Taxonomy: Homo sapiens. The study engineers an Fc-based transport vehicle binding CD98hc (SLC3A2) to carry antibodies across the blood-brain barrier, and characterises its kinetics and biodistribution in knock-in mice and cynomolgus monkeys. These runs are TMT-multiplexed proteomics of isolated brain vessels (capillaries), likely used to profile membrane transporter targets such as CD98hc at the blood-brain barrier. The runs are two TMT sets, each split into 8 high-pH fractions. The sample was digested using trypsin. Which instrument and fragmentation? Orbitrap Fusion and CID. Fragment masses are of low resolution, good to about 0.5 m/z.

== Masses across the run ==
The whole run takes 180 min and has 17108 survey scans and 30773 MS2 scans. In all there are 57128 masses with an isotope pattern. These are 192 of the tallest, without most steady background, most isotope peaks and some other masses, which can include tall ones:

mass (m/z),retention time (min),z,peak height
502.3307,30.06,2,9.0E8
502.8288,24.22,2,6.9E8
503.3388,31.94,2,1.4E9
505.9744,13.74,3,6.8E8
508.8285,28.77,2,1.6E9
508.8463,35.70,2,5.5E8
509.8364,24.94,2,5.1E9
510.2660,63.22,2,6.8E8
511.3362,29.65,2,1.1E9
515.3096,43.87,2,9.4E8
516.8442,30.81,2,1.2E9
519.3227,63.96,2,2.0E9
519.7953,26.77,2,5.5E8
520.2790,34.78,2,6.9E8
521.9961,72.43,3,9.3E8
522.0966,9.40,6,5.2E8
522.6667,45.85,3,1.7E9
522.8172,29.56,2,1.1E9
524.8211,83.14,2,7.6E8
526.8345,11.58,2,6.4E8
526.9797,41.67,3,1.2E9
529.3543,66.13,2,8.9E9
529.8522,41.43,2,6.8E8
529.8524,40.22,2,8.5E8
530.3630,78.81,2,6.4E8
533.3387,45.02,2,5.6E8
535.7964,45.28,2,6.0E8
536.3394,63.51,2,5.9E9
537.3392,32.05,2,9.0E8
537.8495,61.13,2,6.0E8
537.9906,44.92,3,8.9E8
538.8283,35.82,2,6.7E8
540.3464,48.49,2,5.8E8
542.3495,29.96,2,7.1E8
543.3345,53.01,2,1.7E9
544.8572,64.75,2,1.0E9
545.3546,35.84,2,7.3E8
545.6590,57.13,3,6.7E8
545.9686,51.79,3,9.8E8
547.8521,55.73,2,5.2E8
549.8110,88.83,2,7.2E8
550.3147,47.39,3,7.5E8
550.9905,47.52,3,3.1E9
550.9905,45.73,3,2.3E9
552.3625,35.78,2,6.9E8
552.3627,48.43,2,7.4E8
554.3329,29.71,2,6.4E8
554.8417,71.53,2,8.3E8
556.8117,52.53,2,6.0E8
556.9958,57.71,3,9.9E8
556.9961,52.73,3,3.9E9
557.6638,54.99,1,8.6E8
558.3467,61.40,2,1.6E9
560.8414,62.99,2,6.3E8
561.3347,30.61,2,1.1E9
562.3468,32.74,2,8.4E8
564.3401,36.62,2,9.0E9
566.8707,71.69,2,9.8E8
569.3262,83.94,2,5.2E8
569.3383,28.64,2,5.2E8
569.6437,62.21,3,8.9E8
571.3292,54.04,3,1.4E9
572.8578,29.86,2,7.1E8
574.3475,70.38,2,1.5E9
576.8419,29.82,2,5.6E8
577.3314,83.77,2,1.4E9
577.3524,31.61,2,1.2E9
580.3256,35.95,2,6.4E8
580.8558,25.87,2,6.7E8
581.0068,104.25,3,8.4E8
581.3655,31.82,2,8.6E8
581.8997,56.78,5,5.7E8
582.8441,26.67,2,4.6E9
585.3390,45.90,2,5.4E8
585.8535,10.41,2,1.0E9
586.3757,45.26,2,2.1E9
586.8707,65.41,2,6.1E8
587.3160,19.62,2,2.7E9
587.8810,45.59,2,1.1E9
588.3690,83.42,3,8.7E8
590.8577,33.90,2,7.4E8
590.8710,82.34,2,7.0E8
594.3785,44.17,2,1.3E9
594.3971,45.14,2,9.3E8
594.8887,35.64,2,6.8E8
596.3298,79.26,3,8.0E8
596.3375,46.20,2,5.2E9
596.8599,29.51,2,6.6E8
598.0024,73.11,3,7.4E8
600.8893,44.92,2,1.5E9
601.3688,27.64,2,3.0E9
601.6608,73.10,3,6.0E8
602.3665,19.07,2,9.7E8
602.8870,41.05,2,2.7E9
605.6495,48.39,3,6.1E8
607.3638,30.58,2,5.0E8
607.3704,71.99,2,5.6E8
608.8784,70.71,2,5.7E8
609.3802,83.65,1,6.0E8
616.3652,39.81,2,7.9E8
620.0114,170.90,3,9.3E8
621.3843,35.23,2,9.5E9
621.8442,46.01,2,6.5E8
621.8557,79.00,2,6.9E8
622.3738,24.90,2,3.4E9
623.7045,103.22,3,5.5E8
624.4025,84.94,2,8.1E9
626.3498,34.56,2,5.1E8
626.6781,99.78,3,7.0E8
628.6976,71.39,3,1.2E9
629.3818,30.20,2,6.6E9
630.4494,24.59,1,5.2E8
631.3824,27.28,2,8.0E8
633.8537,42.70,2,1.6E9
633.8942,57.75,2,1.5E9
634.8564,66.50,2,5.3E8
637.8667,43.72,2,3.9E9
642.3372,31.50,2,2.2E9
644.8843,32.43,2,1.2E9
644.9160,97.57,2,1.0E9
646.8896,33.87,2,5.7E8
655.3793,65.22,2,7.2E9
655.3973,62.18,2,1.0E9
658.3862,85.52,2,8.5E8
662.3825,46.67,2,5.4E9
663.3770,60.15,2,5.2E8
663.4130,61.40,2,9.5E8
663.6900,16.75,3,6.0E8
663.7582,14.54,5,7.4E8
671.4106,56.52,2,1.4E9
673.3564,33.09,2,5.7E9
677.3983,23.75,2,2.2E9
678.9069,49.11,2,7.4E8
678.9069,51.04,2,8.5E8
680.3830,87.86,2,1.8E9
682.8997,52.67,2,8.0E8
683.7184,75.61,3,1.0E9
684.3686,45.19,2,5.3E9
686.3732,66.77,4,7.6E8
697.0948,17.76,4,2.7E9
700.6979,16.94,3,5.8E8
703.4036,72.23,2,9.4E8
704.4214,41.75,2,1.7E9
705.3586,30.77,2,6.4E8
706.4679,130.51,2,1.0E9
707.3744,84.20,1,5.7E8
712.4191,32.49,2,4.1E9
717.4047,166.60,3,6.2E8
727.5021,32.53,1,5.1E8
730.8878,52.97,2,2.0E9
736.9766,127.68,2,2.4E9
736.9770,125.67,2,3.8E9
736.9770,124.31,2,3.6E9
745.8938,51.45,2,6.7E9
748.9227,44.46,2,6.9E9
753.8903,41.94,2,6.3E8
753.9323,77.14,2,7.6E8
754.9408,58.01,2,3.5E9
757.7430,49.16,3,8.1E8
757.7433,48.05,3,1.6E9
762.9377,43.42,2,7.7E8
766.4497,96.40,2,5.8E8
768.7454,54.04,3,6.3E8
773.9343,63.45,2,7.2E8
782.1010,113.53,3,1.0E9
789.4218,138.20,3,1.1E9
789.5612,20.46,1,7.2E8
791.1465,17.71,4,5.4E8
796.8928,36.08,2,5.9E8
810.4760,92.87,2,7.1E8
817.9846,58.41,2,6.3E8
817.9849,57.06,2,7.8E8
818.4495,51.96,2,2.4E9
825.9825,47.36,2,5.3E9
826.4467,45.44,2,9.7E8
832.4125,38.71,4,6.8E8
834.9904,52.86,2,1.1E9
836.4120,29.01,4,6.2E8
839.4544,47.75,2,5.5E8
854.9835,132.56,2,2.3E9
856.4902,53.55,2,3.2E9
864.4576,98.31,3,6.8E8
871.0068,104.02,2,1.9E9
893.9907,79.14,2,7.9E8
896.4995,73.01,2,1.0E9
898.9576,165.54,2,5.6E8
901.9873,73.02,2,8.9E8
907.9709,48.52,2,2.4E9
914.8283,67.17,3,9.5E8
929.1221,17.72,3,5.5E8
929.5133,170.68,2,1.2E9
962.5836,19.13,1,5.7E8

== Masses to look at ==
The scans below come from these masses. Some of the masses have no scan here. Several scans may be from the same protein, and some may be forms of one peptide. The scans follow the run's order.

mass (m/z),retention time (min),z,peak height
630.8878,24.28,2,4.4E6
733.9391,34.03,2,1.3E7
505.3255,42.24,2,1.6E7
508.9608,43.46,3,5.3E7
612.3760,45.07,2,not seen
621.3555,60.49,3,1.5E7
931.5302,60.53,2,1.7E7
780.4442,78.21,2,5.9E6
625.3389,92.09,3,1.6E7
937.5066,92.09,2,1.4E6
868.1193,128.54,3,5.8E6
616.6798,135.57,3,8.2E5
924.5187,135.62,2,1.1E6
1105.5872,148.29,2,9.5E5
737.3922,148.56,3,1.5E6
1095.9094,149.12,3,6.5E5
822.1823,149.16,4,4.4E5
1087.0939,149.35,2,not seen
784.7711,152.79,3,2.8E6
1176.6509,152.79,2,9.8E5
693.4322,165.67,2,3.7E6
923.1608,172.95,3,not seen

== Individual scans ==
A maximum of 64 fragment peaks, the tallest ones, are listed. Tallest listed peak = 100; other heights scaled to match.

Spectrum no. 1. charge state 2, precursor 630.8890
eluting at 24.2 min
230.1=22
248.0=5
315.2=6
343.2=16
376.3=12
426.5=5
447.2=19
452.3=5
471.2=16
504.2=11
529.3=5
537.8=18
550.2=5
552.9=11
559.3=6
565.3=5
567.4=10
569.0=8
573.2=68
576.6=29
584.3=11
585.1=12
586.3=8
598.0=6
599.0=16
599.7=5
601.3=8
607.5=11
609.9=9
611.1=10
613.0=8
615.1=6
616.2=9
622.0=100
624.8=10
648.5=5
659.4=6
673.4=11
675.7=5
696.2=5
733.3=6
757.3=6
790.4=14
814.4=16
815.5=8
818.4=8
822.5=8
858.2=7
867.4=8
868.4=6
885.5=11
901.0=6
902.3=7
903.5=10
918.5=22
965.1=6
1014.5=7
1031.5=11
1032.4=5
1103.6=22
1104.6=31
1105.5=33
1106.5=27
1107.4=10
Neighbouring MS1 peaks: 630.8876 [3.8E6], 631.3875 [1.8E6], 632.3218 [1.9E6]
Potential peptides:
1. [TMT6plex]-LQGTQGAK[TMT6plex], probability 0.99
Identified fragments:
230.1=22 "n/a"
248.0=5 "n/a"
315.2=6 "a1"
343.2=16 "b1"
376.3=12 "y1"
426.5=5 "n/a"
447.2=19 "y2"
452.3=5 "n/a"
471.2=16 "b2"
504.2=11 "y3"
529.3=5 "n/a"
537.8=18 "n/a"
550.2=5 "n/a"
552.9=11 "n/a"
559.3=6 "n/a"
565.3=5 "n/a"
567.4=10 "n/a"
569.0=8 "n/a"
573.2=68 "n/a"
576.6=29 "n/a"
584.3=11 "n/a"
585.1=12 "n/a"
586.3=8 "n/a"
598.0=6 "n/a"
599.0=16 "n/a"
599.7=5 "n/a"
601.3=8 "a4"
607.5=11 "n/a"
609.9=9 "n/a"
611.1=10 "n/a"
613.0=8 "n/a"
615.1=6 "n/a"
616.2=9 "n/a"
622.0=100 "prec-H2O^2+"
624.8=10 "n/a"
648.5=5 "n/a"
659.4=6 "n/a"
673.4=11 "n/a"
675.7=5 "n/a"
696.2=5 "n/a"
733.3=6 "y5"
757.3=6 "b5"
790.4=14 "y6"
814.4=16 "b6"
815.5=8 "b6 isotope"
818.4=8 "n/a"
822.5=8 "n/a"
858.2=7 "n/a"
867.4=8 "b7-H2O"
868.4=6 "n/a"
885.5=11 "b7"
901.0=6 "n/a"
902.3=7 "n/a"
903.5=10 "n/a"
918.5=22 "y7"
965.1=6 "n/a"
1014.5=7 "n/a"
1031.5=11 "n/a"
1032.4=5 "n/a"
1103.6=22 "n/a"
1104.6=31 "n/a"
1105.5=33 "n/a"
1106.5=27 "n/a"
1107.4=10 "n/a"

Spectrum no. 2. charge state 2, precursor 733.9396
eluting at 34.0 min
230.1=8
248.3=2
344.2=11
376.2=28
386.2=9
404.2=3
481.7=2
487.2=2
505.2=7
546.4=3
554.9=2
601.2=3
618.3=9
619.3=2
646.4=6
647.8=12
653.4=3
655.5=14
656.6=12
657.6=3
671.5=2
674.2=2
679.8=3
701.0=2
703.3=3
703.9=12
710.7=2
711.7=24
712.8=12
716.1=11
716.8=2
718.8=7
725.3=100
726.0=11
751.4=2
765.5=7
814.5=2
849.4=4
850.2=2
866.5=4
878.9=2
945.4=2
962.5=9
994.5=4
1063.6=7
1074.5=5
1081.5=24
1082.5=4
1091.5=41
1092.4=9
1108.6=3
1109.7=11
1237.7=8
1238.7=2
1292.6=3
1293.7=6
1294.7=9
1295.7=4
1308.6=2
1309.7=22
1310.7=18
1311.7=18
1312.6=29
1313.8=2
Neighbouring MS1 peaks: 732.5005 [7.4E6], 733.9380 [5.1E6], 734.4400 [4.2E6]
Potential peptides:
1. [TMT6plex]-RSQTFLEK[TMT6plex], probability 0.99
Identified fragments:
230.1=8 "n/a"
248.3=2 "n/a"
344.2=11 "n/a"
376.2=28 "y1"
386.2=9 "b1"
404.2=3 "n/a"
481.7=2 "n/a"
487.2=2 "y2-H2O"
505.2=7 "y2"
546.4=3 "n/a"
554.9=2 "n/a"
601.2=3 "n/a"
618.3=9 "y3"
619.3=2 "y3 isotope"
646.4=6 "n/a"
647.8=12 "n/a"
653.4=3 "n/a"
655.5=14 "n/a"
656.6=12 "n/a"
657.6=3 "n/a"
671.5=2 "n/a"
674.2=2 "n/a"
679.8=3 "n/a"
701.0=2 "n/a"
703.3=3 "n/a"
703.9=12 "n/a"
710.7=2 "n/a"
711.7=24 "n/a"
712.8=12 "n/a"
716.1=11 "n/a"
716.8=2 "n/a"
718.8=7 "n/a"
725.3=100 "prec-H2O^2+"
726.0=11 "n/a"
751.4=2 "n/a"
765.5=7 "y4"
814.5=2 "n/a"
849.4=4 "n/a"
850.2=2 "n/a"
866.5=4 "y5"
878.9=2 "n/a"
945.4=2 "b6-NH3"
962.5=9 "b6"
994.5=4 "y6"
1063.6=7 "n/a"
1074.5=5 "b7-NH3"
1081.5=24 "y7"
1082.5=4 "y7 isotope"
1091.5=41 "b7"
1092.4=9 "b7 isotope"
1108.6=3 "n/a"
1109.7=11 "n/a"
1237.7=8 "n/a"
1238.7=2 "n/a"
1292.6=3 "n/a"
1293.7=6 "n/a"
1294.7=9 "n/a"
1295.7=4 "n/a"
1308.6=2 "n/a"
1309.7=22 "n/a"
1310.7=18 "n/a"
1311.7=18 "n/a"
1312.6=29 "n/a"
1313.8=2 "n/a"

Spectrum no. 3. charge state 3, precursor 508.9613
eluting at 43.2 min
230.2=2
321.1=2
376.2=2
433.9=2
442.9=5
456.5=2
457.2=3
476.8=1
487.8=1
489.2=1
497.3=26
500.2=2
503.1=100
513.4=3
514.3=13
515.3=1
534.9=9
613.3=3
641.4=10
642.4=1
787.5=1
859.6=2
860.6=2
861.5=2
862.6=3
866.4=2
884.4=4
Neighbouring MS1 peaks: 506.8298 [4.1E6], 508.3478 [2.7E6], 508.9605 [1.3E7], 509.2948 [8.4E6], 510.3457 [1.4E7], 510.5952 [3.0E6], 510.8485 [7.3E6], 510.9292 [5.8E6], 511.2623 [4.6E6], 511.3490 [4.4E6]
Potential peptides:
1. [TMT6plex]-RRARPDSAPGGR, probability 0.80
2. [TMT6plex]-RRARDPSAPGGR, probability 0.05
The peaks leave doubt about the order of one residue pair.
Identified fragments, taking the likeliest candidate:
230.2=2 "n/a"
321.1=2 "n/a"
376.2=2 "n/a"
433.9=2 "n/a"
442.9=5 "n/a"
456.5=2 "y9^2+"
457.2=3 "y5"
476.8=1 "n/a"
487.8=1 "n/a"
489.2=1 "n/a"
497.3=26 "n/a"
500.2=2 "n/a"
503.1=100 "prec-H2O^3+"
513.4=3 "n/a"
514.3=13 "a2"
515.3=1 "n/a"
534.9=9 "b7^2+"
613.3=3 "b3"
641.4=10 "n/a"
642.4=1 "n/a"
787.5=1 "n/a"
859.6=2 "n/a"
860.6=2 "n/a"
861.5=2 "n/a"
862.6=3 "n/a"
866.4=2 "n/a"
884.4=4 "n/a"

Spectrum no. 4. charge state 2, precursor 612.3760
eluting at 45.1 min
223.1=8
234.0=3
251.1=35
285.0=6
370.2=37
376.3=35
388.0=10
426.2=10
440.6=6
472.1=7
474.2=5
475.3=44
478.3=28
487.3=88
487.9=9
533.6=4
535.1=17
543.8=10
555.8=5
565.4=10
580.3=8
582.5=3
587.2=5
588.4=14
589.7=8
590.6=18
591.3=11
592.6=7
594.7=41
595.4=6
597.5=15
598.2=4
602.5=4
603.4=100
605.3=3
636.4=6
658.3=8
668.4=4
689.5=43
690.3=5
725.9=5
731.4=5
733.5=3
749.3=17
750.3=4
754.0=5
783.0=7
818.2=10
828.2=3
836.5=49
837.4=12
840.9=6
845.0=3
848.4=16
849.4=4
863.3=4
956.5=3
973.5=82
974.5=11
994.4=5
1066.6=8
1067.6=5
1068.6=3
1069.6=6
Potential peptides:
1. HLHFTLVK[TMT6plex], probability 0.99
Identified fragments:
223.1=8 "a2"
234.0=3 "n/a"
251.1=35 "b2"
285.0=6 "n/a"
370.2=37 "b3-H2O"
376.3=35 "y1"
388.0=10 "n/a"
426.2=10 "n/a"
440.6=6 "n/a"
472.1=7 "n/a"
474.2=5 "n/a"
475.3=44 "y2"
478.3=28 "y6-H2O^2+"
487.3=88 "y6^2+"
487.9=9 "n/a"
533.6=4 "n/a"
535.1=17 "b4 or y7-H2O^2+"
543.8=10 "y7^2+"
555.8=5 "n/a"
565.4=10 "n/a"
580.3=8 "n/a"
582.5=3 "n/a"
587.2=5 "n/a"
588.4=14 "y3"
589.7=8 "n/a"
590.6=18 "n/a"
591.3=11 "n/a"
592.6=7 "n/a"
594.7=41 "n/a"
595.4=6 "n/a"
597.5=15 "n/a"
598.2=4 "n/a"
602.5=4 "n/a"
603.4=100 "prec-H2O^2+"
605.3=3 "n/a"
636.4=6 "b5"
658.3=8 "n/a"
668.4=4 "n/a"
689.5=43 "y4"
690.3=5 "y4 isotope"
725.9=5 "n/a"
731.4=5 "b6-H2O"
733.5=3 "n/a"
749.3=17 "b6"
750.3=4 "b6 isotope"
754.0=5 "n/a"
783.0=7 "n/a"
818.2=10 "n/a"
828.2=3 "n/a"
836.5=49 "y5"
837.4=12 "y5 isotope"
840.9=6 "n/a"
845.0=3 "n/a"
848.4=16 "b7"
849.4=4 "b7 isotope"
863.3=4 "n/a"
956.5=3 "y6-NH3"
973.5=82 "y6"
974.5=11 "y6 isotope"
994.4=5 "n/a"
1066.6=8 "n/a"
1067.6=5 "n/a"
1068.6=3 "n/a"
1069.6=6 "y7-NH3"

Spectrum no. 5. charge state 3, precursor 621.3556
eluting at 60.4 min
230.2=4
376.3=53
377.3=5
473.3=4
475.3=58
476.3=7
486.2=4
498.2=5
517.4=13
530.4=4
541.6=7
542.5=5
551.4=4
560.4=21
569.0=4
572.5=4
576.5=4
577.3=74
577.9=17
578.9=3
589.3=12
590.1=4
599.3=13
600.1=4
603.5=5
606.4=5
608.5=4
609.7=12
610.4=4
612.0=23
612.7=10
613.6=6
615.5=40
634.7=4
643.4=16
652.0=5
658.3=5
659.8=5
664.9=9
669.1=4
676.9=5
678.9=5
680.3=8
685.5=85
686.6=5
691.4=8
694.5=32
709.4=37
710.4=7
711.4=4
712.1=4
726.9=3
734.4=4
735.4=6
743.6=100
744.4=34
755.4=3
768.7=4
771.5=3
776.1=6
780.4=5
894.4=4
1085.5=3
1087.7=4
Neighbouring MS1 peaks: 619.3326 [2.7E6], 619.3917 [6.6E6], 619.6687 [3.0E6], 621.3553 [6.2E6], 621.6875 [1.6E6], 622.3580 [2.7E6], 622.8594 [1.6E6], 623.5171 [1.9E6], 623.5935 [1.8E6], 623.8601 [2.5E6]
Potential peptides:
1. [TMT6plex]-QVTGQPQNASFVK[TMT6plex], probability 0.99
Identified fragments:
230.2=4 "n/a"
376.3=53 "y1"
377.3=5 "y1 isotope"
473.3=4 "n/a"
475.3=58 "y2"
476.3=7 "y2 isotope"
486.2=4 "n/a"
498.2=5 "n/a"
517.4=13 "n/a"
530.4=4 "a3"
541.6=7 "n/a"
542.5=5 "n/a"
551.4=4 "n/a"
560.4=21 "y8^2+"
569.0=4 "n/a"
572.5=4 "n/a"
576.5=4 "n/a"
577.3=74 "b9^2+"
577.9=17 "n/a"
578.9=3 "n/a"
589.3=12 "n/a"
590.1=4 "n/a"
599.3=13 "n/a"
600.1=4 "n/a"
603.5=5 "n/a"
606.4=5 "n/a"
608.5=4 "n/a"
609.7=12 "n/a"
610.4=4 "n/a"
612.0=23 "b10-H2O^2+"
612.7=10 "n/a"
613.6=6 "n/a"
615.5=40 "n/a"
634.7=4 "n/a"
643.4=16 "n/a"
652.0=5 "n/a"
658.3=5 "n/a"
659.8=5 "n/a"
664.9=9 "n/a"
669.1=4 "n/a"
676.9=5 "n/a"
678.9=5 "n/a"
680.3=8 "n/a"
685.5=85 "b11-H2O^2+"
686.6=5 "n/a"
691.4=8 "n/a"
694.5=32 "b11^2+"
709.4=37 "y4"
710.4=7 "y4 isotope"
711.4=4 "n/a"
712.1=4 "n/a"
726.9=3 "n/a"
734.4=4 "n/a"
735.4=6 "n/a"
743.6=100 "n/a"
744.4=34 "b12^2+"
755.4=3 "n/a"
768.7=4 "n/a"
771.5=3 "n/a"
776.1=6 "n/a"
780.4=5 "y5"
894.4=4 "n/a"
1085.5=3 "n/a"
1087.7=4 "n/a"

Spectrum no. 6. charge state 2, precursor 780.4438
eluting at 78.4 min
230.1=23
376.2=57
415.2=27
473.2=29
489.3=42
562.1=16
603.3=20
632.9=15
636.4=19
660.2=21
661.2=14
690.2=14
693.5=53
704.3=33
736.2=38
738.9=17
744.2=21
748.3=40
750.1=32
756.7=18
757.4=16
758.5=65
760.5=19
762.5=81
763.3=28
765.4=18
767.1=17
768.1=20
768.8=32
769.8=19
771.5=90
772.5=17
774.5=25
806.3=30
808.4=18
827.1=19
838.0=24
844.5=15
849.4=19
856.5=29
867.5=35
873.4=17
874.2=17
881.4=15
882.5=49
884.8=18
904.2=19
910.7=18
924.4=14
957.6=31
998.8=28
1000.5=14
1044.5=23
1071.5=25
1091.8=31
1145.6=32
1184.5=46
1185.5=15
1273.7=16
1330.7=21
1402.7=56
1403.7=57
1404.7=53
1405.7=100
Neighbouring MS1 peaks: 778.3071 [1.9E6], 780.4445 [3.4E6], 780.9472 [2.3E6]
Potential peptides:
1. [TMT6plex]-GQTSTYGFLK[TMT6plex], probability 0.99
Identified fragments:
230.1=23 "n/a"
376.2=57 "y1"
415.2=27 "b2"
473.2=29 "n/a"
489.3=42 "y2"
562.1=16 "n/a"
603.3=20 "b4"
632.9=15 "n/a"
636.4=19 "y3"
660.2=21 "n/a"
661.2=14 "n/a"
690.2=14 "n/a"
693.5=53 "y4"
704.3=33 "b5"
736.2=38 "n/a"
738.9=17 "n/a"
744.2=21 "n/a"
748.3=40 "n/a"
750.1=32 "n/a"
756.7=18 "n/a"
757.4=16 "n/a"
758.5=65 "n/a"
760.5=19 "n/a"
762.5=81 "n/a"
763.3=28 "n/a"
765.4=18 "n/a"
767.1=17 "n/a"
768.1=20 "n/a"
768.8=32 "n/a"
769.8=19 "n/a"
771.5=90 "prec-H2O^2+"
772.5=17 "n/a"
774.5=25 "n/a"
806.3=30 "n/a"
808.4=18 "n/a"
827.1=19 "n/a"
838.0=24 "n/a"
844.5=15 "n/a"
849.4=19 "b6-H2O"
856.5=29 "y5"
867.5=35 "b6"
873.4=17 "n/a"
874.2=17 "n/a"
881.4=15 "n/a"
882.5=49 "n/a"
884.8=18 "n/a"
904.2=19 "n/a"
910.7=18 "n/a"
924.4=14 "b7"
957.6=31 "y6"
998.8=28 "n/a"
1000.5=14 "n/a"
1044.5=23 "y7"
1071.5=25 "b8"
1091.8=31 "n/a"
1145.6=32 "y8"
1184.5=46 "b9"
1185.5=15 "b9 isotope"
1273.7=16 "y9"
1330.7=21 "n/a"
1402.7=56 "n/a"
1403.7=57 "n/a"
1404.7=53 "n/a"
1405.7=100 "n/a"

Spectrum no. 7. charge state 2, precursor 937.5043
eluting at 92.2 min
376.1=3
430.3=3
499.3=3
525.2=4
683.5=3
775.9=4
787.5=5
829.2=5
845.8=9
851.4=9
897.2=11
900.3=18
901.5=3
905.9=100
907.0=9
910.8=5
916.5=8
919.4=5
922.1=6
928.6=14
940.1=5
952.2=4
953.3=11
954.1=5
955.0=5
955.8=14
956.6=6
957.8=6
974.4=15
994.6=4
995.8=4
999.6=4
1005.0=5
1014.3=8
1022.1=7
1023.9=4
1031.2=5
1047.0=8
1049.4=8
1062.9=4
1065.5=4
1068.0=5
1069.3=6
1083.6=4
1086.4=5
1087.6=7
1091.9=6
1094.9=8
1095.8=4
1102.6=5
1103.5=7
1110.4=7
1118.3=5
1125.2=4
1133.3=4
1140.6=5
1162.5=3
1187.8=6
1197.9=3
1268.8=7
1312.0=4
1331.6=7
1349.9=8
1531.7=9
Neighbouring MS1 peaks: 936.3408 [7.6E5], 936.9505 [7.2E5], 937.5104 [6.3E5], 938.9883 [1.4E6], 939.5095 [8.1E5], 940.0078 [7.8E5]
Potential peptides:
1. [TMT6plex]-LSLTQSDISHIGSMR, probability 0.99
Identified fragments:
376.1=3 "y3-NH3"
430.3=3 "b2"
499.3=3 "n/a"
525.2=4 "b3-H2O"
683.5=3 "n/a"
775.9=4 "n/a"
787.5=5 "y7"
829.2=5 "n/a"
845.8=9 "n/a"
851.4=9 "n/a"
897.2=11 "n/a"
900.3=18 "y8"
901.5=3 "y8 isotope"
905.9=100 "n/a"
907.0=9 "n/a"
910.8=5 "n/a"
916.5=8 "n/a"
919.4=5 "n/a"
922.1=6 "n/a"
928.6=14 "prec-H2O^2+"
940.1=5 "n/a"
952.2=4 "n/a"
953.3=11 "n/a"
954.1=5 "n/a"
955.0=5 "n/a"
955.8=14 "n/a"
956.6=6 "n/a"
957.8=6 "n/a"
974.4=15 "b7"
994.6=4 "n/a"
995.8=4 "n/a"
999.6=4 "n/a"
1005.0=5 "n/a"
1014.3=8 "n/a"
1022.1=7 "n/a"
1023.9=4 "n/a"
1031.2=5 "n/a"
1047.0=8 "n/a"
1049.4=8 "n/a"
1062.9=4 "n/a"
1065.5=4 "n/a"
1068.0=5 "n/a"
1069.3=6 "n/a"
1083.6=4 "n/a"
1086.4=5 "n/a"
1087.6=7 "b8"
1091.9=6 "n/a"
1094.9=8 "n/a"
1095.8=4 "n/a"
1102.6=5 "y10"
1103.5=7 "n/a"
1110.4=7 "n/a"
1118.3=5 "n/a"
1125.2=4 "n/a"
1133.3=4 "n/a"
1140.6=5 "n/a"
1162.5=3 "n/a"
1187.8=6 "n/a"
1197.9=3 "n/a"
1268.8=7 "n/a"
1312.0=4 "n/a"
1331.6=7 "y12"
1349.9=8 "n/a"
1531.7=9 "y14"

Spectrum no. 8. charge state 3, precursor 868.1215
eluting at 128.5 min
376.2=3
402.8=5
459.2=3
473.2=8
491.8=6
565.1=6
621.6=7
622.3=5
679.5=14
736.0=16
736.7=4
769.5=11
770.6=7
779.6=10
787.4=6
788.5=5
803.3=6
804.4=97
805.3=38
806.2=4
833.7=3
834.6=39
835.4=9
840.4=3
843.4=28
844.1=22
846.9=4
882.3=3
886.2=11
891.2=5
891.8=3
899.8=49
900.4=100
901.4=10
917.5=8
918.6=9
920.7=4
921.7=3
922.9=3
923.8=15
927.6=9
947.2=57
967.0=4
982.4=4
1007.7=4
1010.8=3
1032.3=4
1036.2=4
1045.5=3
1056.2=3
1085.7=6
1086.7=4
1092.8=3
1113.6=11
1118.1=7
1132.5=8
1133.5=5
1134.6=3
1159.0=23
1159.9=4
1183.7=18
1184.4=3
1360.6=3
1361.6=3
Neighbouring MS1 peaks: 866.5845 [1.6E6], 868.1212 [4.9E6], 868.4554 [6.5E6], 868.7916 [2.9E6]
Potential peptides:
1. [TMT6plex]-VMAEANHFIDLSQIPC[Carbamidomethyl]NGK[TMT6plex], probability 0.99
Identified fragments:
376.2=3 "y1"
402.8=5 "y5^2+"
459.2=3 "n/a"
473.2=8 "n/a"
491.8=6 "b7^2+"
565.1=6 "n/a"
621.6=7 "n/a"
622.3=5 "n/a"
679.5=14 "b10^2+"
736.0=16 "b11^2+"
736.7=4 "n/a"
769.5=11 "n/a"
770.6=7 "n/a"
779.6=10 "b12^2+"
787.4=6 "y5-NH3"
788.5=5 "n/a"
803.3=6 "n/a"
804.4=97 "y5"
805.3=38 "y5 isotope"
806.2=4 "n/a"
833.7=3 "n/a"
834.6=39 "b13-H2O^2+"
835.4=9 "n/a"
840.4=3 "n/a"
843.4=28 "b13^2+"
844.1=22 "n/a"
846.9=4 "n/a"
882.3=3 "n/a"
886.2=11 "n/a"
891.2=5 "n/a"
891.8=3 "n/a"
899.8=49 "n/a"
900.4=100 "b14^2+"
901.4=10 "n/a"
917.5=8 "y6"
918.6=9 "n/a"
920.7=4 "n/a"
921.7=3 "n/a"
922.9=3 "n/a"
923.8=15 "n/a"
927.6=9 "y14-H2O^2+"
947.2=57 "n/a"
967.0=4 "n/a"
982.4=4 "b7"
1007.7=4 "n/a"
1010.8=3 "n/a"
1032.3=4 "n/a"
1036.2=4 "n/a"
1045.5=3 "y7"
1056.2=3 "n/a"
1085.7=6 "b17^2+"
1086.7=4 "n/a"
1092.8=3 "n/a"
1113.6=11 "n/a"
1118.1=7 "n/a"
1132.5=8 "y8"
1133.5=5 "y8 isotope"
1134.6=3 "n/a"
1159.0=23 "n/a"
1159.9=4 "n/a"
1183.7=18 "n/a"
1184.4=3 "n/a"
1360.6=3 "y10"
1361.6=3 "y10 isotope"

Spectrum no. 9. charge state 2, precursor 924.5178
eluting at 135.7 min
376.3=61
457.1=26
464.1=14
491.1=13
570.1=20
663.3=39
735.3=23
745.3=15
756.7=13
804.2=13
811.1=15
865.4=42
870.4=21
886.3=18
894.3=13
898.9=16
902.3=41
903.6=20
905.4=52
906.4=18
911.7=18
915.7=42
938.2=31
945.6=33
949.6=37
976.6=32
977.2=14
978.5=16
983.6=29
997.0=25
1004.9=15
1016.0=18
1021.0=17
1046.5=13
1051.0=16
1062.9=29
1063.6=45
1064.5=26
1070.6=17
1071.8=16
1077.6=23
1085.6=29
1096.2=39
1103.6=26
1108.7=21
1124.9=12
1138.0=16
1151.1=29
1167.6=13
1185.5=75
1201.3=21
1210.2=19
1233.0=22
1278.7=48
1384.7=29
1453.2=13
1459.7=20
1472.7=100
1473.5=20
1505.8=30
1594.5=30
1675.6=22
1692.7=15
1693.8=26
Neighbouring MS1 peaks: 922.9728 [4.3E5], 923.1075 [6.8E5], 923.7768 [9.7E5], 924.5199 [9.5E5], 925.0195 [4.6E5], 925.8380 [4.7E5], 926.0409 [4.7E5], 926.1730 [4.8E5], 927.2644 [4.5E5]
Potential peptides:
1. [TMT6plex]-LNIWNISDTADK[TMT6plex], probability 0.99
Identified fragments:
376.3=61 "y1"
457.1=26 "n/a"
464.1=14 "n/a"
491.1=13 "n/a"
570.1=20 "n/a"
663.3=39 "y4"
735.3=23 "n/a"
745.3=15 "n/a"
756.7=13 "n/a"
804.2=13 "n/a"
811.1=15 "n/a"
865.4=42 "y6"
870.4=21 "b5"
886.3=18 "n/a"
894.3=13 "n/a"
898.9=16 "n/a"
902.3=41 "n/a"
903.6=20 "n/a"
905.4=52 "n/a"
906.4=18 "n/a"
911.7=18 "n/a"
915.7=42 "prec-H2O^2+"
938.2=31 "n/a"
945.6=33 "n/a"
949.6=37 "n/a"
976.6=32 "n/a"
977.2=14 "n/a"
978.5=16 "y7"
983.6=29 "b6"
997.0=25 "n/a"
1004.9=15 "n/a"
1016.0=18 "n/a"
1021.0=17 "n/a"
1046.5=13 "n/a"
1051.0=16 "n/a"
1062.9=29 "n/a"
1063.6=45 "n/a"
1064.5=26 "n/a"
1070.6=17 "b7"
1071.8=16 "n/a"
1077.6=23 "n/a"
1085.6=29 "n/a"
1096.2=39 "n/a"
1103.6=26 "n/a"
1108.7=21 "n/a"
1124.9=12 "n/a"
1138.0=16 "n/a"
1151.1=29 "n/a"
1167.6=13 "b8-H2O"
1185.5=75 "b8"
1201.3=21 "n/a"
1210.2=19 "n/a"
1233.0=22 "n/a"
1278.7=48 "y9"
1384.7=29 "n/a"
1453.2=13 "n/a"
1459.7=20 "n/a"
1472.7=100 "b11"
1473.5=20 "b11 isotope"
1505.8=30 "y11"
1594.5=30 "n/a"
1675.6=22 "n/a"
1692.7=15 "n/a"
1693.8=26 "n/a"

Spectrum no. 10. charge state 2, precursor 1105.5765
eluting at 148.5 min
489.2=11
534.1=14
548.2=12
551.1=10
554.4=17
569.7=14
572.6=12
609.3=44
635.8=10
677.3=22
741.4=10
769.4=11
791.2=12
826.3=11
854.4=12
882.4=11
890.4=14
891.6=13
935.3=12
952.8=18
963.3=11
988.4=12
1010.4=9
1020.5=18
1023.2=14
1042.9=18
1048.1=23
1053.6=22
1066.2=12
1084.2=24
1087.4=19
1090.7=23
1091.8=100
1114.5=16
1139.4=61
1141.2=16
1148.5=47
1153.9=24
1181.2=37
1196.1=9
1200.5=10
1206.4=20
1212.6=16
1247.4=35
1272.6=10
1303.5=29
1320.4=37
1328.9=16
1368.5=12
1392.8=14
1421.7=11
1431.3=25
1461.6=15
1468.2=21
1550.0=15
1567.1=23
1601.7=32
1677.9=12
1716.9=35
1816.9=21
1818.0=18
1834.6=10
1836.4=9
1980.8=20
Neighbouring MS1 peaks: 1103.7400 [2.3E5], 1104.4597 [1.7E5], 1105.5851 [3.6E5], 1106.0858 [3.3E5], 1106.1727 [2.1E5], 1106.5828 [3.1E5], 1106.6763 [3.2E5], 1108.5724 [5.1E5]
Potential peptides:
1. [TMT6plex]-YTDC[Carbamidomethyl]LQFYVNSTLK[TMT6plex], probability 0.99
Identified fragments:
489.2=11 "y2"
534.1=14 "n/a"
548.2=12 "n/a"
551.1=10 "n/a"
554.4=17 "n/a"
569.7=14 "n/a"
572.6=12 "n/a"
609.3=44 "b3"
635.8=10 "n/a"
677.3=22 "y4"
741.4=10 "n/a"
769.4=11 "b4"
791.2=12 "y5"
826.3=11 "n/a"
854.4=12 "a5"
882.4=11 "b5"
890.4=14 "y6"
891.6=13 "n/a"
935.3=12 "n/a"
952.8=18 "n/a"
963.3=11 "n/a"
988.4=12 "n/a"
1010.4=9 "b6"
1020.5=18 "n/a"
1023.2=14 "n/a"
1042.9=18 "n/a"
1048.1=23 "n/a"
1053.6=22 "y7"
1066.2=12 "n/a"
1084.2=24 "n/a"
1087.4=19 "n/a"
1090.7=23 "n/a"
1091.8=100 "n/a"
1114.5=16 "n/a"
1139.4=61 "b7-H2O"
1141.2=16 "n/a"
1148.5=47 "n/a"
1153.9=24 "n/a"
1181.2=37 "n/a"
1196.1=9 "n/a"
1200.5=10 "y8"
1206.4=20 "n/a"
1212.6=16 "n/a"
1247.4=35 "n/a"
1272.6=10 "n/a"
1303.5=29 "b8-NH3"
1320.4=37 "b8"
1328.9=16 "n/a"
1368.5=12 "n/a"
1392.8=14 "n/a"
1421.7=11 "n/a"
1431.3=25 "n/a"
1461.6=15 "n/a"
1468.2=21 "n/a"
1550.0=15 "n/a"
1567.1=23 "n/a"
1601.7=32 "y11"
1677.9=12 "n/a"
1716.9=35 "y12"
1816.9=21 "b13-H2O"
1818.0=18 "n/a"
1834.6=10 "n/a"
1836.4=9 "n/a"
1980.8=20 "n/a"

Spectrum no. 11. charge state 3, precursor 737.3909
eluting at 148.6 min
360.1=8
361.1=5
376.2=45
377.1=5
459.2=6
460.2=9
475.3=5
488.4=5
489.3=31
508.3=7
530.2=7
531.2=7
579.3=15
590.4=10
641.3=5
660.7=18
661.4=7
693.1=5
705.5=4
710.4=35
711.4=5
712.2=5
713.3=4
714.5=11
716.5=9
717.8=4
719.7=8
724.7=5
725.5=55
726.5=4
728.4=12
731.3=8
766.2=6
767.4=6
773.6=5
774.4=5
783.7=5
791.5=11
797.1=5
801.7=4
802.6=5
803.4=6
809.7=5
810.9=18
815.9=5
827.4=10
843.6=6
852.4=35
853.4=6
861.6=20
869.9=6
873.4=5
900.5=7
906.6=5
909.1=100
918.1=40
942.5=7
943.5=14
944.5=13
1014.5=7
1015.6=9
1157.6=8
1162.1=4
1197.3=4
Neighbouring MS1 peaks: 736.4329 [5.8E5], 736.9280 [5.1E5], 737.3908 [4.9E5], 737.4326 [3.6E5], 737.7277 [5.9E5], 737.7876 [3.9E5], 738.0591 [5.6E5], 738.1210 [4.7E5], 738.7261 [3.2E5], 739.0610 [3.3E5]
Potential peptides:
1. [TMT6plex]-YTDC[Carbamidomethyl]LQFYVNSTLK[TMT6plex], probability 0.99
Identified fragments:
360.1=8 "n/a"
361.1=5 "n/a"
376.2=45 "y1"
377.1=5 "y1 isotope"
459.2=6 "n/a"
460.2=9 "n/a"
475.3=5 "n/a"
488.4=5 "n/a"
489.3=31 "y2"
508.3=7 "n/a"
530.2=7 "n/a"
531.2=7 "n/a"
579.3=15 "b7^2+"
590.4=10 "y3"
641.3=5 "n/a"
660.7=18 "b8^2+"
661.4=7 "n/a"
693.1=5 "n/a"
705.5=4 "n/a"
710.4=35 "b9^2+"
711.4=5 "n/a"
712.2=5 "n/a"
713.3=4 "n/a"
714.5=11 "n/a"
716.5=9 "n/a"
717.8=4 "n/a"
719.7=8 "n/a"
724.7=5 "n/a"
725.5=55 "n/a"
726.5=4 "n/a"
728.4=12 "n/a"
731.3=8 "n/a"
766.2=6 "n/a"
767.4=6 "b10^2+"
773.6=5 "n/a"
774.4=5 "y5-NH3"
783.7=5 "n/a"
791.5=11 "y5"
797.1=5 "n/a"
801.7=4 "n/a"
802.6=5 "n/a"
803.4=6 "n/a"
809.7=5 "n/a"
810.9=18 "b11^2+"
815.9=5 "n/a"
827.4=10 "n/a"
843.6=6 "n/a"
852.4=35 "b12-H2O^2+"
853.4=6 "n/a"
861.6=20 "b12^2+"
869.9=6 "n/a"
873.4=5 "n/a"
900.5=7 "n/a"
906.6=5 "n/a"
909.1=100 "b13-H2O^2+ or y13^2+"
918.1=40 "b13^2+"
942.5=7 "n/a"
943.5=14 "n/a"
944.5=13 "n/a"
1014.5=7 "n/a"
1015.6=9 "n/a"
1157.6=8 "b7"
1162.1=4 "n/a"
1197.3=4 "n/a"

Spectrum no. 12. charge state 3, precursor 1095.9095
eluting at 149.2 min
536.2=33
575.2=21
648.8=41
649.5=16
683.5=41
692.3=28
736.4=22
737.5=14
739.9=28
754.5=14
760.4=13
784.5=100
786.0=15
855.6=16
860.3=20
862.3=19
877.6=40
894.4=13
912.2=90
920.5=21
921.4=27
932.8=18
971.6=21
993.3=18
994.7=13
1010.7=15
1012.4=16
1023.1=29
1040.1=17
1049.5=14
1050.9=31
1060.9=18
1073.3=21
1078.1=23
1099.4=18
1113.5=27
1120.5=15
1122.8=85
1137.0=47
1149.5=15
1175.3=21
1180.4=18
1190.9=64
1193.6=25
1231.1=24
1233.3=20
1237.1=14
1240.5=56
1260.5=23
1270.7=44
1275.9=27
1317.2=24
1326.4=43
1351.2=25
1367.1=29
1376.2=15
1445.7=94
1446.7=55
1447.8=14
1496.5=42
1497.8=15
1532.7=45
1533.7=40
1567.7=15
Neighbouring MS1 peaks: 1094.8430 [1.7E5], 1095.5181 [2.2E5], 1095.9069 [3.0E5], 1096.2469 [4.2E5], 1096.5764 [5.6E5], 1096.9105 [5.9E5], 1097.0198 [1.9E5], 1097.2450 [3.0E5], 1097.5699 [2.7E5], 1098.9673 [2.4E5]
Potential peptides:
1. [TMT6plex]-LQGHQDQIFSLAWSPDGQQLATVC[Carbamidomethyl]K[TMT6plex], probability 0.99
Identified fragments:
536.2=33 "y2"
575.2=21 "n/a"
648.8=41 "b9^2+"
649.5=16 "n/a"
683.5=41 "n/a"
692.3=28 "b10^2+"
736.4=22 "y4"
737.5=14 "n/a"
739.9=28 "n/a"
754.5=14 "n/a"
760.4=13 "n/a"
784.5=100 "b12^2+"
786.0=15 "n/a"
855.6=16 "n/a"
860.3=20 "y13^2+"
862.3=19 "n/a"
877.6=40 "b13^2+"
894.4=13 "n/a"
912.2=90 "b14-H2O^2+"
920.5=21 "y6"
921.4=27 "b14^2+"
932.8=18 "n/a"
971.6=21 "n/a"
993.3=18 "n/a"
994.7=13 "n/a"
1010.7=15 "n/a"
1012.4=16 "n/a"
1023.1=29 "n/a"
1040.1=17 "n/a"
1049.5=14 "n/a"
1050.9=31 "n/a"
1060.9=18 "n/a"
1073.3=21 "n/a"
1078.1=23 "n/a"
1099.4=18 "n/a"
1113.5=27 "n/a"
1120.5=15 "n/a"
1122.8=85 "n/a"
1137.0=47 "n/a"
1149.5=15 "b8"
1175.3=21 "n/a"
1180.4=18 "n/a"
1190.9=64 "n/a"
1193.6=25 "n/a"
1231.1=24 "b20-H2O^2+"
1233.3=20 "n/a"
1237.1=14 "n/a"
1240.5=56 "b20^2+"
1260.5=23 "n/a"
1270.7=44 "n/a"
1275.9=27 "b21^2+"
1317.2=24 "b22-H2O^2+"
1326.4=43 "b22^2+"
1351.2=25 "n/a"
1367.1=29 "n/a"
1376.2=15 "b23^2+"
1445.7=94 "y11"
1446.7=55 "y11 isotope"
1447.8=14 "n/a"
1496.5=42 "n/a"
1497.8=15 "n/a"
1532.7=45 "y12"
1533.7=40 "y12 isotope"
1567.7=15 "b12"

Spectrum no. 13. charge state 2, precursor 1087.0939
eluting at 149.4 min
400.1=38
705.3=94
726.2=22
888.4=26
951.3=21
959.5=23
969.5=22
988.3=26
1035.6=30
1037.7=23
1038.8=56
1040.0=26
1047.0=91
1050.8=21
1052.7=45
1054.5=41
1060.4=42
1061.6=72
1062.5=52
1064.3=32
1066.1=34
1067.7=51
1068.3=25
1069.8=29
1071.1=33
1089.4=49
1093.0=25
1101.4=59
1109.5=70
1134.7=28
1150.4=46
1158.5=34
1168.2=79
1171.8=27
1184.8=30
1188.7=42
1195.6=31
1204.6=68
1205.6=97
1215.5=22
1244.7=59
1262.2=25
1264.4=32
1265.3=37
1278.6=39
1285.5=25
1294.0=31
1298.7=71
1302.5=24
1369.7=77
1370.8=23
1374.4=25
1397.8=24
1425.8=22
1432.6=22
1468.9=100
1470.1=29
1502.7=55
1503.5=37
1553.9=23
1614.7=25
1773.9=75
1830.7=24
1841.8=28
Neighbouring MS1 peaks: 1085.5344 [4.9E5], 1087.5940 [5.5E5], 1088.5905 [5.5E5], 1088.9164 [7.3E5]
Potential peptides:
1. [TMT6plex]-VAGPNGYAILLAVPGSSDSR, probability 0.90
Identified fragments:
400.1=38 "b2"
705.3=94 "y7"
726.2=22 "n/a"
888.4=26 "b7"
951.3=21 "n/a"
959.5=23 "b8"
969.5=22 "n/a"
988.3=26 "y10"
1035.6=30 "n/a"
1037.7=23 "n/a"
1038.8=56 "n/a"
1040.0=26 "n/a"
1047.0=91 "n/a"
1050.8=21 "n/a"
1052.7=45 "n/a"
1054.5=41 "b9-H2O"
1060.4=42 "n/a"
1061.6=72 "n/a"
1062.5=52 "n/a"
1064.3=32 "n/a"
1066.1=34 "n/a"
1067.7=51 "n/a"
1068.3=25 "n/a"
1069.8=29 "n/a"
1071.1=33 "n/a"
1089.4=49 "n/a"
1093.0=25 "n/a"
1101.4=59 "y11"
1109.5=70 "n/a"
1134.7=28 "n/a"
1150.4=46 "n/a"
1158.5=34 "n/a"
1168.2=79 "n/a"
1171.8=27 "n/a"
1184.8=30 "n/a"
1188.7=42 "n/a"
1195.6=31 "n/a"
1204.6=68 "n/a"
1205.6=97 "n/a"
1215.5=22 "n/a"
1244.7=59 "n/a"
1262.2=25 "n/a"
1264.4=32 "n/a"
1265.3=37 "n/a"
1278.6=39 "n/a"
1285.5=25 "y13"
1294.0=31 "n/a"
1298.7=71 "b11"
1302.5=24 "n/a"
1369.7=77 "b12"
1370.8=23 "b12 isotope"
1374.4=25 "n/a"
1397.8=24 "n/a"
1425.8=22 "n/a"
1432.6=22 "n/a"
1468.9=100 "b13"
1470.1=29 "n/a"
1502.7=55 "n/a"
1503.5=37 "n/a"
1553.9=23 "n/a"
1614.7=25 "n/a"
1773.9=75 "y18"
1830.7=24 "n/a"
1841.8=28 "n/a"

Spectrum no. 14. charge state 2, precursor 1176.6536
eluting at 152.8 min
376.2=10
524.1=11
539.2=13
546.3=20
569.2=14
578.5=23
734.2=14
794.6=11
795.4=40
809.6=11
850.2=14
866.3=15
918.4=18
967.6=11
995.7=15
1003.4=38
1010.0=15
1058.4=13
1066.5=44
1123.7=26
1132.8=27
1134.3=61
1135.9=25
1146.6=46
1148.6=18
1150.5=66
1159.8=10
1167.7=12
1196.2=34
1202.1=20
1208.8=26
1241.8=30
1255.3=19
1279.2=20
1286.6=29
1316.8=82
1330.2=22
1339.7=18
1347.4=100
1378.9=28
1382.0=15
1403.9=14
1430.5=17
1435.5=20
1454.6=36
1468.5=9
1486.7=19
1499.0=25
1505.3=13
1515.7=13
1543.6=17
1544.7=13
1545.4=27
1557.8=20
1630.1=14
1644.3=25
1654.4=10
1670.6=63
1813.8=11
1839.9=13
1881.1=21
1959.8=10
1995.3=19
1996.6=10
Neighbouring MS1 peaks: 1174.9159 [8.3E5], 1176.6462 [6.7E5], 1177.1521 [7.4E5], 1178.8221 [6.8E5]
Potential peptides:
1. [TMT6plex]-QNPLLAEAYSNLGNVYK[TMT6plex], probability 0.99
Identified fragments:
376.2=10 "y1"
524.1=11 "n/a"
539.2=13 "y2"
546.3=20 "n/a"
569.2=14 "b3"
578.5=23 "n/a"
734.2=14 "y4-H2O"
794.6=11 "n/a"
795.4=40 "b5"
809.6=11 "y5"
850.2=14 "n/a"
866.3=15 "b6"
918.4=18 "n/a"
967.6=11 "a7"
995.7=15 "b7"
1003.4=38 "n/a"
1010.0=15 "n/a"
1058.4=13 "n/a"
1066.5=44 "b8"
1123.7=26 "y8"
1132.8=27 "n/a"
1134.3=61 "n/a"
1135.9=25 "n/a"
1146.6=46 "n/a"
1148.6=18 "n/a"
1150.5=66 "n/a"
1159.8=10 "n/a"
1167.7=12 "prec-H2O^2+"
1196.2=34 "n/a"
1202.1=20 "n/a"
1208.8=26 "n/a"
1241.8=30 "n/a"
1255.3=19 "n/a"
1279.2=20 "n/a"
1286.6=29 "y9"
1316.8=82 "b10"
1330.2=22 "n/a"
1339.7=18 "y10-H2O"
1347.4=100 "n/a"
1378.9=28 "n/a"
1382.0=15 "n/a"
1403.9=14 "n/a"
1430.5=17 "b11"
1435.5=20 "n/a"
1454.6=36 "n/a"
1468.5=9 "n/a"
1486.7=19 "y11"
1499.0=25 "n/a"
1505.3=13 "n/a"
1515.7=13 "a12"
1543.6=17 "b12"
1544.7=13 "b12 isotope"
1545.4=27 "n/a"
1557.8=20 "y12"
1630.1=14 "n/a"
1644.3=25 "n/a"
1654.4=10 "n/a"
1670.6=63 "y13"
1813.8=11 "b15"
1839.9=13 "n/a"
1881.1=21 "y15"
1959.8=10 "b16-NH3"
1995.3=19 "n/a"
1996.6=10 "n/a"

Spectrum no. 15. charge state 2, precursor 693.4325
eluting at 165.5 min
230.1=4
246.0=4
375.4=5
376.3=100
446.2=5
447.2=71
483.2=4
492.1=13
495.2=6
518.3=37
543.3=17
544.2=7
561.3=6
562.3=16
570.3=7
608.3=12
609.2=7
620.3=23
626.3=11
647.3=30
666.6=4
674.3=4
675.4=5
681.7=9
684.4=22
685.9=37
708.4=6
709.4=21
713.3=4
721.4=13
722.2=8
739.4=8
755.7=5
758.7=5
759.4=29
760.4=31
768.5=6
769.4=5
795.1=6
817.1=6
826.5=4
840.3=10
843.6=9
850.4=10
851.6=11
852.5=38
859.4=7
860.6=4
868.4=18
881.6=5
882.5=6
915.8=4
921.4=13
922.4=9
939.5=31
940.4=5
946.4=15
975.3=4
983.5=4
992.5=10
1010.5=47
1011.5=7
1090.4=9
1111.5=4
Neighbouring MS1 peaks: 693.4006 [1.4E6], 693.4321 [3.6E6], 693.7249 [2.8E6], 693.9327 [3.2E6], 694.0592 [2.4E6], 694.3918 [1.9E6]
Potential peptides:
1. VNLLSVLEAAK[TMT6plex], probability 0.99
Identified fragments:
230.1=4 "n/a"
246.0=4 "n/a"
375.4=5 "n/a"
376.3=100 "y1"
446.2=5 "n/a"
447.2=71 "y2"
483.2=4 "n/a"
492.1=13 "n/a"
495.2=6 "n/a"
518.3=37 "y3"
543.3=17 "n/a"
544.2=7 "n/a"
561.3=6 "n/a"
562.3=16 "n/a"
570.3=7 "n/a"
608.3=12 "b6-H2O"
609.2=7 "n/a"
620.3=23 "n/a"
626.3=11 "b6"
647.3=30 "y4"
666.6=4 "n/a"
674.3=4 "n/a"
675.4=5 "n/a"
681.7=9 "n/a"
684.4=22 "prec-H2O^2+"
685.9=37 "n/a"
708.4=6 "n/a"
709.4=21 "n/a"
713.3=4 "n/a"
721.4=13 "b7-H2O"
722.2=8 "b7-H2O isotope"
739.4=8 "b7"
755.7=5 "n/a"
758.7=5 "n/a"
759.4=29 "n/a"
760.4=31 "y5"
768.5=6 "n/a"
769.4=5 "n/a"
795.1=6 "n/a"
817.1=6 "n/a"
826.5=4 "n/a"
840.3=10 "n/a"
843.6=9 "n/a"
850.4=10 "b8-H2O"
851.6=11 "n/a"
852.5=38 "n/a"
859.4=7 "y6"
860.6=4 "y6 isotope"
868.4=18 "b8"
881.6=5 "n/a"
882.5=6 "n/a"
915.8=4 "n/a"
921.4=13 "b9-H2O"
922.4=9 "b9-H2O isotope"
939.5=31 "b9"
940.4=5 "b9 isotope"
946.4=15 "y7"
975.3=4 "n/a"
983.5=4 "n/a"
992.5=10 "b10-H2O"
1010.5=47 "b10"
1011.5=7 "b10 isotope"
1090.4=9 "n/a"
1111.5=4 "n/a"

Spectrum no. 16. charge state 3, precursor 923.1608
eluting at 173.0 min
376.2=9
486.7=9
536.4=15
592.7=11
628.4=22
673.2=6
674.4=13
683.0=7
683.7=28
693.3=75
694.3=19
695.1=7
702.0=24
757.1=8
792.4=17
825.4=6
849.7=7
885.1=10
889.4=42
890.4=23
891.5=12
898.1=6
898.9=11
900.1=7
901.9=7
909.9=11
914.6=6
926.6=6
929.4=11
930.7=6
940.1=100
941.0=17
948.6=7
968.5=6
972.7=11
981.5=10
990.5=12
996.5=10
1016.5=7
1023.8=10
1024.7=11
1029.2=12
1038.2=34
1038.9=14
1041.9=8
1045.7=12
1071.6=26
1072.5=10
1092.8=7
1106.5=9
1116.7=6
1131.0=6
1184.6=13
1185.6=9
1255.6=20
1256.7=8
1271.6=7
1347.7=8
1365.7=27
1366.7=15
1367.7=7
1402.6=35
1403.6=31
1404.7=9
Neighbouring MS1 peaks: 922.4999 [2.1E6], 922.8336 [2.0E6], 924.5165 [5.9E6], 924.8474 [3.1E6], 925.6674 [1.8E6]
Potential peptides:
1. [TMT6plex]-WLDTQVVLAM[Oxidation]PYDTPVPGYK[TMT6plex], probability 0.99
Identified fragments:
376.2=9 "y1"
486.7=9 "n/a"
536.4=15 "b7^2+"
592.7=11 "b8^2+"
628.4=22 "b9^2+"
673.2=6 "n/a"
674.4=13 "y10-H2O^2+"
683.0=7 "n/a"
683.7=28 "y10^2+"
693.3=75 "y4"
694.3=19 "y4 isotope"
695.1=7 "n/a"
702.0=24 "b10^2+"
757.1=8 "y11^2+"
792.4=17 "y5"
825.4=6 "n/a"
849.7=7 "n/a"
885.1=10 "n/a"
889.4=42 "y6"
890.4=23 "y6 isotope"
891.5=12 "n/a"
898.1=6 "n/a"
898.9=11 "y14^2+"
900.1=7 "n/a"
901.9=7 "n/a"
909.9=11 "n/a"
914.6=6 "n/a"
926.6=6 "n/a"
929.4=11 "n/a"
930.7=6 "n/a"
940.1=100 "b14^2+"
941.0=17 "n/a"
948.6=7 "n/a"
968.5=6 "n/a"
972.7=11 "n/a"
981.5=10 "n/a"
990.5=12 "y7"
996.5=10 "n/a"
1016.5=7 "n/a"
1023.8=10 "n/a"
1024.7=11 "n/a"
1029.2=12 "b16-H2O^2+"
1038.2=34 "b16^2+"
1038.9=14 "n/a"
1041.9=8 "n/a"
1045.7=12 "n/a"
1071.6=26 "b7"
1072.5=10 "b7 isotope"
1092.8=7 "n/a"
1106.5=9 "n/a"
1116.7=6 "n/a"
1131.0=6 "n/a"
1184.6=13 "b8"
1185.6=9 "b8 isotope"
1255.6=20 "b9"
1256.7=8 "b9 isotope"
1271.6=7 "n/a"
1347.7=8 "y10-H2O"
1365.7=27 "y10"
1366.7=15 "y10 isotope"
1367.7=7 "n/a"
1402.6=35 "b10"
1403.6=31 "b10 isotope"
1404.7=9 "n/a"

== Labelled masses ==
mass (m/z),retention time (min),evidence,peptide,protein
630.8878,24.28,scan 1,[TMT6plex]-LQGTQGAK[TMT6plex],PPP2R5B
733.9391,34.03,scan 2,[TMT6plex]-RSQTFLEK[TMT6plex],TOR1AIP1
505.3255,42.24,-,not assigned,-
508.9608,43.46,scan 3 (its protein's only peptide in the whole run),[TMT6plex]-RRARPDSAPGGR (uncertain),"ASB10, if the peptide is right (rests on one peptide)"
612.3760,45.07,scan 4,HLHFTLVK[TMT6plex],PYGB (or a close relative)
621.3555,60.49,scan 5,[TMT6plex]-QVTGQPQNASFVK[TMT6plex],TOR1AIP1
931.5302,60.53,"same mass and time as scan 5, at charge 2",[TMT6plex]-QVTGQPQNASFVK[TMT6plex],TOR1AIP1
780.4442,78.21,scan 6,[TMT6plex]-GQTSTYGFLK[TMT6plex],RBM15
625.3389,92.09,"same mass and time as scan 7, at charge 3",[TMT6plex]-LSLTQSDISHIGSMR,MACROH2A2
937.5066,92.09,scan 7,[TMT6plex]-LSLTQSDISHIGSMR,MACROH2A2
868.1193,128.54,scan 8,[TMT6plex]-VMAEANHFIDLSQIPC[Carbamidomethyl]NGK[TMT6plex],OGT
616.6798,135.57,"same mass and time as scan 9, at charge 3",[TMT6plex]-LNIWNISDTADK[TMT6plex],WDR7
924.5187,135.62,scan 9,[TMT6plex]-LNIWNISDTADK[TMT6plex],WDR7
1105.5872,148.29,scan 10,[TMT6plex]-YTDC[Carbamidomethyl]LQFYVNSTLK[TMT6plex],RTN1
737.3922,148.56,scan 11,[TMT6plex]-YTDC[Carbamidomethyl]LQFYVNSTLK[TMT6plex],RTN1
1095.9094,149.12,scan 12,[TMT6plex]-LQGHQDQIFSLAWSPDGQQLATVC[Carbamidomethyl]K[TMT6plex],CORO7
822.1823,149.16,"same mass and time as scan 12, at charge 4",[TMT6plex]-LQGHQDQIFSLAWSPDGQQLATVC[Carbamidomethyl]K[TMT6plex],CORO7
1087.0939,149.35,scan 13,[TMT6plex]-VAGPNGYAILLAVPGSSDSR,RBM15
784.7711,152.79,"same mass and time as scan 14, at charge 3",[TMT6plex]-QNPLLAEAYSNLGNVYK[TMT6plex],OGT
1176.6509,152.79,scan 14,[TMT6plex]-QNPLLAEAYSNLGNVYK[TMT6plex],OGT
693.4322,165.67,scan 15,VNLLSVLEAAK[TMT6plex],PRXL2A
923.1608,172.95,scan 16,[TMT6plex]-WLDTQVVLAM[Oxidation]PYDTPVPGYK[TMT6plex],PYGB

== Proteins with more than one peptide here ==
- Scans 2 and 5: 2 peptides of Torsin-1A-interacting protein 1 (TOR1AIP1, Q5JTV8). These scans cover residues 322-334 and 389-396 of its 583 residues.
- Scans 4 and 16: 2 peptides of Glycogen phosphorylase, brain form (PYGB, P11216). These scans cover residues 35-42 and 216-235 of its 843 residues. 1 of the peptides could also come from a close relative.
- Scans 6 and 13: 2 peptides of RNA-binding protein 15 (RBM15, Q96T37). These scans cover residues 411-420 and 851-870 of its 977 residues.
- Scans 8 and 14: 2 peptides of UDP-N-acetylglucosamine--peptide N-acetylglucosaminyltransferase 110 kDa subunit (OGT, O15294). These scans cover residues 84-100 and 605-623 of its 1046 residues.